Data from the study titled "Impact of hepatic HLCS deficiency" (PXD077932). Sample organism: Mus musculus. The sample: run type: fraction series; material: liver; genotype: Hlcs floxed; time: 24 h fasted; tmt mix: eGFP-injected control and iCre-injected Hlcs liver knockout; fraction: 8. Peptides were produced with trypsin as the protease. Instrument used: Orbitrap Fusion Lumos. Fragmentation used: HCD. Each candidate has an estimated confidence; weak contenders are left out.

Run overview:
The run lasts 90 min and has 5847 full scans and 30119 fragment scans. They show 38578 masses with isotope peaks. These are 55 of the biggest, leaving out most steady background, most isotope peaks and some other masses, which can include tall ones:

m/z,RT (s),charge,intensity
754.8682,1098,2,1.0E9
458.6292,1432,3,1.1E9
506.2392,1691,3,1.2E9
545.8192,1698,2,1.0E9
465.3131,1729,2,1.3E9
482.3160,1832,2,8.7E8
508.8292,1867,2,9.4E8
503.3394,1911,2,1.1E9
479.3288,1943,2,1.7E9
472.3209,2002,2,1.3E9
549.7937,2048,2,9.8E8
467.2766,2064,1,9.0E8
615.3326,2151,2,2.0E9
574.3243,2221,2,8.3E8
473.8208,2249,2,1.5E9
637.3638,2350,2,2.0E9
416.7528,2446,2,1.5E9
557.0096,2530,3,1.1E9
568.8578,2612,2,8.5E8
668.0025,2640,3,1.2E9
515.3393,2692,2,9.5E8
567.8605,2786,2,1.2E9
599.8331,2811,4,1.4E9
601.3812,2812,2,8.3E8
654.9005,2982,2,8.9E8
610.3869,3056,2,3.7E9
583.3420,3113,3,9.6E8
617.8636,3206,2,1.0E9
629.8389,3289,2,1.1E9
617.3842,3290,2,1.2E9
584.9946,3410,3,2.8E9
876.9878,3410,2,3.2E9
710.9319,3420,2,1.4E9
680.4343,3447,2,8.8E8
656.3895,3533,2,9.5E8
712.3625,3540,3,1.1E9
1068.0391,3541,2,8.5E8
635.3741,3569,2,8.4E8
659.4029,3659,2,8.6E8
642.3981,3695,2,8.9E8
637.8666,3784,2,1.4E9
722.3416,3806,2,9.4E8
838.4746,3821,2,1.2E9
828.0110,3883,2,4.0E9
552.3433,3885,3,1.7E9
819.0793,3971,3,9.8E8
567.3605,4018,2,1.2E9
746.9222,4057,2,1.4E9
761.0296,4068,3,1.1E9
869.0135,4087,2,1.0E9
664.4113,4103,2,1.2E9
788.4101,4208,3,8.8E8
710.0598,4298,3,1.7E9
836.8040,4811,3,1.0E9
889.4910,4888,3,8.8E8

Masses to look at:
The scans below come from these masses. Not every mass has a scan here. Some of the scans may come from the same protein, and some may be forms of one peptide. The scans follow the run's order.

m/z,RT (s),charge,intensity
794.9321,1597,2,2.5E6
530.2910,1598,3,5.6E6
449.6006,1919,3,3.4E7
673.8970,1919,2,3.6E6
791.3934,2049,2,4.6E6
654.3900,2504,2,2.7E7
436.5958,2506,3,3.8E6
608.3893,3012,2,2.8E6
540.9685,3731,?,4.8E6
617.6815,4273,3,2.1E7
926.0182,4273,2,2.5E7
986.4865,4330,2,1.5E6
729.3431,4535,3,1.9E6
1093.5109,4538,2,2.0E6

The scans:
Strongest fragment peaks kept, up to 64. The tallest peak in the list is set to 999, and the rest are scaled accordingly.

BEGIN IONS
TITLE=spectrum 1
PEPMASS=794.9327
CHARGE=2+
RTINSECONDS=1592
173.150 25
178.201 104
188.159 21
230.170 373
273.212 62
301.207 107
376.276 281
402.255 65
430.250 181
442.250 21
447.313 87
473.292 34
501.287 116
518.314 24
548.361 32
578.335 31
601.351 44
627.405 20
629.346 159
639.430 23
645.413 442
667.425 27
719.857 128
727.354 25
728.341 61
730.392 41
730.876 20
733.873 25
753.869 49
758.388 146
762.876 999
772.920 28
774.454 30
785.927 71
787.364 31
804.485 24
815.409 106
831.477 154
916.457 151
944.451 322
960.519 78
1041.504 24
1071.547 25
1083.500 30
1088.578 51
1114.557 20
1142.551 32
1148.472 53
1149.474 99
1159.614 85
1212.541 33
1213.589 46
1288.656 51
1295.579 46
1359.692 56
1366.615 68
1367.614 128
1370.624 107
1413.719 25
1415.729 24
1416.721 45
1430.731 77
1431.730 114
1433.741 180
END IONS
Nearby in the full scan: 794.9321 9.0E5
Labelled peaks: 645.413 is y4, 230.170 is tag ion, 944.451 is b7, 376.276 is y1, 430.250 is b2, 629.346 is b4, 831.477 is y6, 916.457 is a7, 758.388 is b5, 501.287 is b3, 301.207 is b1, 815.409 is b6, 447.313 is y2, 1159.614 is y9, 960.519 is y7, 785.927 is precursor-18^2, 402.255 is a2, 273.212 is a1, 1088.578 is y8, 1288.656 is y10, 1213.589 is b10, 601.351 is a4, 730.392 is a5, 473.292 is a3, 1142.551 is b9, 548.361 is y3, 774.454 is y5, 1071.547 is y8-17, 1041.504 is b8, 627.405 is y4-18, 1114.557 is a9
Candidates, best first: {"[TMT6plex]-AEAQEGEPTAK[TMT6plex]": "very strong"}
Protein: Peptidyl-prolyl cis-trans isomerase E (Ppie, Q9QZH3)

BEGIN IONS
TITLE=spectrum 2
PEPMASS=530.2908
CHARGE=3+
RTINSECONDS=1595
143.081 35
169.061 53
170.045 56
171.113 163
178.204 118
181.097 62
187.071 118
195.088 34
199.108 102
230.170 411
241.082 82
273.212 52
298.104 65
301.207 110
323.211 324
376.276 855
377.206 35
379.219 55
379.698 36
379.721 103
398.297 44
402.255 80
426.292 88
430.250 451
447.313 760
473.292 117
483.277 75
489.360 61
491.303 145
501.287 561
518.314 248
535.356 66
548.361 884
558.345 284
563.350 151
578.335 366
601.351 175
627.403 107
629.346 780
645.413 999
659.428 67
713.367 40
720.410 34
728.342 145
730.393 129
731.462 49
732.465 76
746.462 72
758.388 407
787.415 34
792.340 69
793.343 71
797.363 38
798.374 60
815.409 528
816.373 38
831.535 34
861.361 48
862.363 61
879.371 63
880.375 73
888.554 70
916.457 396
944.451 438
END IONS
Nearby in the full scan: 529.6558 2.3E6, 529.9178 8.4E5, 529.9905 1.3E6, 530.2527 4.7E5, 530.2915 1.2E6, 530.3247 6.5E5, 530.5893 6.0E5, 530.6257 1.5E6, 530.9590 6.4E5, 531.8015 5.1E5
Same neutral mass as scan 1, at another charge and at about the same time. Recurring here: scan 1's b4, b5, b6, b7, y1, y2, y3 and y4.
Labelled peaks: 645.413 is y4, 548.361 is y3, 376.276 is y1, 629.346 is b4, 447.313 is y2, 501.287 is b3, 815.409 is b6, 430.250 is b2, 944.451 is b7, 230.170 is tag ion, 758.388 is b5, 916.457 is a7, 323.211 is y4^2, 601.351 is a4, 171.113 is PT-28 internal, 730.393 is a5, 187.071 is EG internal, 473.292 is a3, 301.207 is b1, 627.403 is y4-18, 199.108 is PT internal, 402.255 is a2, 483.277 is b3-18, 181.097 is PT-18 internal, 379.219 is y5-17^2, 169.061 is EG-18 internal, 273.212 is a1, 787.415 is a6
Candidates, best first: {"[TMT6plex]-AEAQEGEPTAK[TMT6plex]": "very strong"}
Protein: Peptidyl-prolyl cis-trans isomerase E (Ppie, Q9QZH3)

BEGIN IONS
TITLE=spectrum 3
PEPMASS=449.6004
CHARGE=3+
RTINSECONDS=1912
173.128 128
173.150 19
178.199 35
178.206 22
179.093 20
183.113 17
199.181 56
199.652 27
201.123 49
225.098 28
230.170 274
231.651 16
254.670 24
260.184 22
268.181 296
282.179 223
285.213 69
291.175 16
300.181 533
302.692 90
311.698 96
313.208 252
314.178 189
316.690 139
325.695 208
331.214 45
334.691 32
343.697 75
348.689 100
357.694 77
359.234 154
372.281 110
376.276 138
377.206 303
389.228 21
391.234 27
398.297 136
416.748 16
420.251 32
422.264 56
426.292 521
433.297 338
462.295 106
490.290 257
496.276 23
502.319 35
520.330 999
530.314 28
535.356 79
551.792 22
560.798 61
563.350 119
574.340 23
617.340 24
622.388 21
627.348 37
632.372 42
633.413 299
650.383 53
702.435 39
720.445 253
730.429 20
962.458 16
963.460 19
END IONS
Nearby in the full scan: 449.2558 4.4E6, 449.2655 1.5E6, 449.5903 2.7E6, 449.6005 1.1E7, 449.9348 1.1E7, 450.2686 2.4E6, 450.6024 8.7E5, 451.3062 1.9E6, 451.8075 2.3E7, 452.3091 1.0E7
Labelled peaks: 520.330 is y3, 426.292 is b2-64, 433.297 is y2, 377.206 is b1, 633.413 is y4, 230.170 is tag ion, 490.290 is b2, 720.445 is y5, 314.178 is b3^2, 376.276 is y1, 173.128 is SL-28 internal, 563.350 is b3-64, 462.295 is a2, 348.689 is b4-18^2, 357.694 is b4^2, 650.383 is b4-64, 201.123 is SL internal, 702.435 is y5-18, 627.348 is b3, 502.319 is y3-18, 420.251 is y6-18^2, 225.098 is HS internal, 183.113 is SL-18 internal
Candidates, best first: {"[TMT6plex]-M[Oxidation]IHSLSGK[TMT6plex]": "very strong"}
Protein: Kynurenine 3-monooxygenase (Kmo, Q91WN4)

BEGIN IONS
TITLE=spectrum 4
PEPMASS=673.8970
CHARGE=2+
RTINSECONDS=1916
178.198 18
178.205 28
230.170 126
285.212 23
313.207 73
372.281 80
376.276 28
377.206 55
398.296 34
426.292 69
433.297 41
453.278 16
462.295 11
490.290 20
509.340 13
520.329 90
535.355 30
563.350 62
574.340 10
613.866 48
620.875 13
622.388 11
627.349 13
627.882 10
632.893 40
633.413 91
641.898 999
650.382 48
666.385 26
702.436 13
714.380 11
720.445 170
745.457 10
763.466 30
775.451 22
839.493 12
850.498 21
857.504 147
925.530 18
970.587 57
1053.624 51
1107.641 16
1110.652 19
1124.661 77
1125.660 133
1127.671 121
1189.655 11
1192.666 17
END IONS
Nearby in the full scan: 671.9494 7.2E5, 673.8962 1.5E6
The same neutral mass as scan 3, in a different charge state and at about the same time. Recurring here: scan 3's b1, b2, b3, y1, y2, y3, y4 and y5.
Labelled peaks: 641.898 is precursor-64^2, 720.445 is y5, 857.504 is y6, 230.170 is tag ion, 633.413 is y4, 520.329 is y3, 426.292 is b2-64, 563.350 is b3-64, 970.587 is y7, 377.206 is b1, 650.382 is b4-64, 433.297 is y2, 763.466 is b5-64, 376.276 is y1, 850.498 is b6-64, 490.290 is b2, 702.436 is y5-18, 627.349 is b3, 839.493 is y6-18, 462.295 is a2, 714.380 is b4
Candidates, best first: {"[TMT6plex]-M[Oxidation]IHSLSGK[TMT6plex]": "very strong"}
Protein: Kynurenine 3-monooxygenase (Kmo, Q91WN4)

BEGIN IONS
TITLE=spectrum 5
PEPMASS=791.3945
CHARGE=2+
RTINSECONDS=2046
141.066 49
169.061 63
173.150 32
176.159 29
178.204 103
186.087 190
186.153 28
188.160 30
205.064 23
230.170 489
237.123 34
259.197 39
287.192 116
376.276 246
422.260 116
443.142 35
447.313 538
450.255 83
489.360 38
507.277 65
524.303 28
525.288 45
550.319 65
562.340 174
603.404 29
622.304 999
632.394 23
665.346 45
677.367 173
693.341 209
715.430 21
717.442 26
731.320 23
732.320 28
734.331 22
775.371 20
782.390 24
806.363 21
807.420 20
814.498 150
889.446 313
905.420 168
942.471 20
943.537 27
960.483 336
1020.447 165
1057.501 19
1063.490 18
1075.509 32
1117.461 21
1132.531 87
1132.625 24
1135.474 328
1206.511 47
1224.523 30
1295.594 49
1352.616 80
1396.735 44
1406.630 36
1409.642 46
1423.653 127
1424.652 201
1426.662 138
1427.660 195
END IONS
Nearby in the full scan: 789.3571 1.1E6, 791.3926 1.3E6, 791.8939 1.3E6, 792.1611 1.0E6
Labelled peaks: 622.304 is b4, 447.313 is y2, 230.170 is tag ion, 960.483 is y7, 1135.474 is b9, 889.446 is y6, 376.276 is y1, 693.341 is b5, 562.340 is y3, 677.367 is y4, 905.420 is b7, 1020.447 is b8, 422.260 is a2, 287.192 is b1, 1132.531 is y9, 450.255 is b2, 507.277 is b3, 1295.594 is y10, 1206.511 is b10, 665.346 is a5, 259.197 is a1, 443.142 is PDDD internal, 1075.509 is y8, 782.390 is precursor-18^2, 1117.461 is b9-18, 775.371 is y5-17, 942.471 is y7-18, 1057.501 is y8-18
Candidates, best first: {"[TMT6plex]-GYGDAPDDDAK[TMT6plex]": "very strong"}
Protein: DNA helicase B (Helb, Q6NVF4)

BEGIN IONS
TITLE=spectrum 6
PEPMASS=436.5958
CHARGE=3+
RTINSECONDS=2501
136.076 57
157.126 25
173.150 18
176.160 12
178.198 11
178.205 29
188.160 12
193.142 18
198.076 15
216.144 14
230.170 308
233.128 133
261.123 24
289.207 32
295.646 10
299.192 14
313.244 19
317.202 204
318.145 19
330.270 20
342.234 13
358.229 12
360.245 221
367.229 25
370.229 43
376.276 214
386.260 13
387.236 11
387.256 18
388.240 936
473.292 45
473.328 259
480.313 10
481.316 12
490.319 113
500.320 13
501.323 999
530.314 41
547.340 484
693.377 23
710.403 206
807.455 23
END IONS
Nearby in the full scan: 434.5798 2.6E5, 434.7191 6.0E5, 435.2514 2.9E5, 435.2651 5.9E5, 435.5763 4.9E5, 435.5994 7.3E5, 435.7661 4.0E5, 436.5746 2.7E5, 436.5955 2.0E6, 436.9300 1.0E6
Labelled peaks: 501.323 is b3, 388.240 is b2, 547.340 is y3, 230.170 is tag ion, 473.328 is a3, 360.245 is a2, 376.276 is y1, 710.403 is y4, 317.202 is b1, 233.128 is PY-28 internal, 490.319 is y2, 136.076 is Imm-Y, 473.292 is y2-17, 370.229 is b2-18, 530.314 is y3-17, 289.207 is a1, 261.123 is PY internal, 807.455 is y5, 693.377 is y4-17, 318.145 is PYG internal
Candidates, best first: {"[TMT6plex]-SAIPYGNK[TMT6plex]": "very strong"}
Protein: Kynurenine 3-monooxygenase (Kmo, Q91WN4)

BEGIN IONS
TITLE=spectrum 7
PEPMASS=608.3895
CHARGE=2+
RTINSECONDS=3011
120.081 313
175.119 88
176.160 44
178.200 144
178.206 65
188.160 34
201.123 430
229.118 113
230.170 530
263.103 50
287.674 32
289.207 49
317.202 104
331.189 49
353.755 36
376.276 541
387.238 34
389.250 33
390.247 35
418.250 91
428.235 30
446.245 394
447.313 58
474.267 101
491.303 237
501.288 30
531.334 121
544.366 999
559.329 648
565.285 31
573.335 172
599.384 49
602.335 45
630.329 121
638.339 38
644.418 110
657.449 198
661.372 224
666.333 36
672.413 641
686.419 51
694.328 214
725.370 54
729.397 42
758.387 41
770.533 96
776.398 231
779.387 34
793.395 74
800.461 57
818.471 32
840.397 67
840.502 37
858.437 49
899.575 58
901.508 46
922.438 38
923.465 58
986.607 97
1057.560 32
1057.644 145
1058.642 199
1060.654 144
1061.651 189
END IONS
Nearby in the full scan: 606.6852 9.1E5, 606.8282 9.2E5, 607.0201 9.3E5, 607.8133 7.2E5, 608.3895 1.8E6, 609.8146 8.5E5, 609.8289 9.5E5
Labelled peaks: 544.366 is y3, 559.329 is b3, 672.413 is b4, 376.276 is y1, 230.170 is tag ion, 446.245 is b2, 657.449 is y4, 531.334 is a3, 644.418 is a4, 317.202 is b1, 770.533 is y5, 418.250 is a2, 447.313 is y2, 899.575 is y6, 599.384 is precursor-18^2, 289.207 is a1, 840.502 is b6, 428.235 is b2-18
Candidates, best first: {"[TMT6plex]-SELLPAK[TMT6plex]": "strong", "[TMT6plex]-SEILPAK[TMT6plex]": "very weak"}
I/L variants: identical fragment masses.
Protein: Nuclear mitotic apparatus protein 1 (Numa1, E9Q7G0) (or a close relative)

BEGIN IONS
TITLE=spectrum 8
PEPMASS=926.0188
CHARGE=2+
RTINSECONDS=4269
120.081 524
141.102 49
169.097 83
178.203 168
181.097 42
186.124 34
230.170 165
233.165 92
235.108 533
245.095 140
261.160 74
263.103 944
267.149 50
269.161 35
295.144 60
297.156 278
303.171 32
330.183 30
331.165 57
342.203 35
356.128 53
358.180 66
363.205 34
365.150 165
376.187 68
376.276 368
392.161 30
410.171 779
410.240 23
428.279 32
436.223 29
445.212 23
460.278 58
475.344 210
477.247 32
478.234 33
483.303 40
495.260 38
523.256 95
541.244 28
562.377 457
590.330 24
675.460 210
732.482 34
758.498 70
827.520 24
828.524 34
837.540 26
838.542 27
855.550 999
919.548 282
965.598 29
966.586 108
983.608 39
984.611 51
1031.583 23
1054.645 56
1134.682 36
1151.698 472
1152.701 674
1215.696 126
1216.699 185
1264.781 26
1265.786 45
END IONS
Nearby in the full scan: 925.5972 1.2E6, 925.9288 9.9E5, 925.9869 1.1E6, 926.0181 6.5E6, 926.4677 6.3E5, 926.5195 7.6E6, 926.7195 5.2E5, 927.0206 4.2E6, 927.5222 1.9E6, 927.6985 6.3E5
Labelled peaks: 855.550 is y6-64, 263.103 is b2, 410.171 is b3, 1152.701 is y9-64+i, 235.108 is a2, 120.081 is Imm-F, 1151.698 is y9-64, 562.377 is y3, 376.276 is y1, 919.548 is y6, 297.156 is PAQ internal, 675.460 is y4, 475.344 is y2, 1216.699 is y9+i, 230.170 is tag ion, 245.095 is b2-18, 1215.696 is y9, 523.256 is b4, 233.165 is FL-28 internal, 169.097 is PA internal, 261.160 is FL internal, 758.498 is y5-64, 358.180 is PM[Oxidation]I internal, 295.144 is FF internal, 1054.645 is y8-64, 267.149 is FF-28 internal, 141.102 is PA-28 internal, 983.608 is y7-64, 495.260 is a4, 392.161 is b3-18, 541.244 is PAQPM[Oxidation] internal, 1264.781 is y10-64, 445.212 is PM[Oxidation]IS internal, 410.240 is LPAQ internal
Candidates, best first: {"DFFLLPAQPM[Oxidation]ISVK[TMT6plex]": "strong"}
Protein: Kynurenine 3-monooxygenase (Kmo, Q91WN4)

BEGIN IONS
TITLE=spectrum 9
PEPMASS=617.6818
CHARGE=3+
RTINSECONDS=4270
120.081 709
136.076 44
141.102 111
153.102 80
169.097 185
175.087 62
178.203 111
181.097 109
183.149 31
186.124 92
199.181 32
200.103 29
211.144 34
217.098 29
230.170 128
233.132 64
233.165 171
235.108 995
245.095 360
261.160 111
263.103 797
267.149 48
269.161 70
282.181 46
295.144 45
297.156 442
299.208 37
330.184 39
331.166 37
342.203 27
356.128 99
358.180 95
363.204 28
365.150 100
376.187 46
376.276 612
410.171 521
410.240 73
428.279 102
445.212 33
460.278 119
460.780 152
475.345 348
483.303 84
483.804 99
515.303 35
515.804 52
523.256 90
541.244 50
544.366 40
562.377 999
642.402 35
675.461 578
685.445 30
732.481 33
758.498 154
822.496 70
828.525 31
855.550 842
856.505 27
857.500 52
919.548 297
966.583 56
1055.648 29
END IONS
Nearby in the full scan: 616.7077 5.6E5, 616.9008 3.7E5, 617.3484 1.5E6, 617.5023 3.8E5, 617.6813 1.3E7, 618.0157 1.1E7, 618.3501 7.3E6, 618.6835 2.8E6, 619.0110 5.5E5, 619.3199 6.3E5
Same neutral mass as scan 8, in a different charge state and at about the same time. The peaks in common include that scan's b2, b3, b4, y1, y2, y3, y4 and y6.
Labelled peaks: 562.377 is y3, 235.108 is a2, 855.550 is y6-64, 263.103 is b2, 120.081 is Imm-F, 376.276 is y1, 675.461 is y4, 410.171 is b3, 297.156 is PAQ internal, 245.095 is b2-18, 475.345 is y2, 919.548 is y6, 169.097 is PA internal, 233.165 is FL-28 internal, 758.498 is y5-64, 230.170 is tag ion, 460.278 is y6^2, 141.102 is PA-28 internal, 261.160 is FL internal, 428.279 is y6-64^2, 358.180 is PM[Oxidation]I internal, 523.256 is b4, 410.240 is LPAQ internal, 822.496 is y5, 541.244 is PAQPM[Oxidation] internal, 267.149 is FF-28 internal, 282.181 is LPA internal, 295.144 is FF internal, 544.366 is y3-18, 515.303 is y7-18^2, 211.144 is LP internal, 445.212 is PM[Oxidation]IS internal, 183.149 is LP-28 internal, 200.103 is AQ internal
Candidates, best first: {"DFFLLPAQPM[Oxidation]ISVK[TMT6plex]": "very strong"}
Protein: Kynurenine 3-monooxygenase (Kmo, Q91WN4)

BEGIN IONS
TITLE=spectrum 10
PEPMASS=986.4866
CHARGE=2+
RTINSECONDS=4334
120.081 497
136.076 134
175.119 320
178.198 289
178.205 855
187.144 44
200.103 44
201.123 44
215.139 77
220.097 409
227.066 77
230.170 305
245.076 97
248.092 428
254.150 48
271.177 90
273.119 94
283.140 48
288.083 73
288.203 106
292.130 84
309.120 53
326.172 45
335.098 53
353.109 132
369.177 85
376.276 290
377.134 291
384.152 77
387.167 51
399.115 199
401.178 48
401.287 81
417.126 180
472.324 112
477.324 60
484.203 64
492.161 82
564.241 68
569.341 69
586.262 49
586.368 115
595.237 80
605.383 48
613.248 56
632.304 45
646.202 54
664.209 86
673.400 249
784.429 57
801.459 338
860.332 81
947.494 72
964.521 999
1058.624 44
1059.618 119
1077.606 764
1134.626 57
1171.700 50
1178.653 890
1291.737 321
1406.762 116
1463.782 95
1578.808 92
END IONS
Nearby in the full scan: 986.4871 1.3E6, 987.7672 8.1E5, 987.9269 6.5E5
Labelled peaks: -
Candidates, best first: no confident match

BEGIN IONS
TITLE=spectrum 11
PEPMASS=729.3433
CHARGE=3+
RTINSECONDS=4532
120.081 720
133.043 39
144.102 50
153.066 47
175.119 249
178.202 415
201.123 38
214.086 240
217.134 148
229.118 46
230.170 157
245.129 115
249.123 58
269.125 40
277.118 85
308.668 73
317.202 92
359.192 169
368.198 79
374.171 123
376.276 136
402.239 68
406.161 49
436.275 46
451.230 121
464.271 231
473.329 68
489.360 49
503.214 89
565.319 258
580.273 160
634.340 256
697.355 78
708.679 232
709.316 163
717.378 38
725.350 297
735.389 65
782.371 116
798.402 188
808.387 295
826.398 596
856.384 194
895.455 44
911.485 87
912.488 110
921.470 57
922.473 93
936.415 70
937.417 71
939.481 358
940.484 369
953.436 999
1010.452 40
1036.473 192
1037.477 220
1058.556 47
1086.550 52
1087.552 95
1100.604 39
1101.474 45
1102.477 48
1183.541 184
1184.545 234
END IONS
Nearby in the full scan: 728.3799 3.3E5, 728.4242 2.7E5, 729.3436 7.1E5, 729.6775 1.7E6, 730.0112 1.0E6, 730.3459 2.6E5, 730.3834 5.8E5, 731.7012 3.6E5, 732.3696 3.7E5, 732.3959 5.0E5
Labelled peaks: 953.436 is y7, 120.081 is Imm-F, 826.398 is b5, 940.484 is b6+i, 939.481 is b6, 725.350 is b4, 808.387 is b5-18, 565.319 is b3, 175.119 is y1, 1184.545 is y9-64+i, 464.271 is b2, 1037.477 is y8-64+i, 856.384 is y6, 1036.473 is y8-64, 798.402 is a5, 1183.541 is y9-64, 709.316 is y5, 580.273 is y4, 230.170 is tag ion, 217.134 is PF-28 internal, 374.171 is PFE internal, 451.230 is y3, 245.129 is PF internal, 317.202 is b1, 503.214 is PFEE internal, 911.485 is a6, 277.118 is FE internal, 697.355 is a4, 937.417 is y7-17+i, 936.415 is y7-17, 249.123 is FT internal, 921.470 is b6-18, 1086.550 is b7, 406.161 is FEE internal, 1058.556 is a7, 436.275 is a2, 133.043 is Imm-C(cam)
Candidates, best first: {"[TMT6plex]-SFTC[Carbamidomethyl]TLFM[Oxidation]PFEEFER": "very strong"}
Protein: Kynurenine 3-monooxygenase (Kmo, Q91WN4)

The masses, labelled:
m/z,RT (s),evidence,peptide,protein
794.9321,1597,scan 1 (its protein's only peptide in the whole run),[TMT6plex]-AEAQEGEPTAK[TMT6plex],Ppie (rests on one peptide)
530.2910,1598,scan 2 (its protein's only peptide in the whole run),[TMT6plex]-AEAQEGEPTAK[TMT6plex],Ppie (rests on one peptide)
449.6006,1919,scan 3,[TMT6plex]-M[Oxidation]IHSLSGK[TMT6plex],Kmo
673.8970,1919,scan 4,[TMT6plex]-M[Oxidation]IHSLSGK[TMT6plex],Kmo
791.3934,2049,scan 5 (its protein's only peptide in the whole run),[TMT6plex]-GYGDAPDDDAK[TMT6plex],Helb (rests on one peptide)
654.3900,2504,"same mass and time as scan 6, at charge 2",[TMT6plex]-SAIPYGNK[TMT6plex],Kmo
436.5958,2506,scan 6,[TMT6plex]-SAIPYGNK[TMT6plex],Kmo
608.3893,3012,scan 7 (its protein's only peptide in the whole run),[TMT6plex]-SELLPAK[TMT6plex],Numa1 (or a close relative) (rests on one peptide)
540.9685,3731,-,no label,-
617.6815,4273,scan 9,DFFLLPAQPM[Oxidation]ISVK[TMT6plex],Kmo
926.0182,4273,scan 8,DFFLLPAQPM[Oxidation]ISVK[TMT6plex],Kmo
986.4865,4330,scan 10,no label,-
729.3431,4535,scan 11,[TMT6plex]-SFTC[Carbamidomethyl]TLFM[Oxidation]PFEEFER,Kmo
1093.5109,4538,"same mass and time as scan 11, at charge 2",[TMT6plex]-SFTC[Carbamidomethyl]TLFM[Oxidation]PFEEFER,Kmo

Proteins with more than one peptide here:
- Scans 3, 4, 6, 8, 9 and 11: 4 peptides of Kynurenine 3-monooxygenase (Kmo, Q91WN4). These scans cover residues 86-93, 95-102, 232-246 and 276-289 of its 479 residues.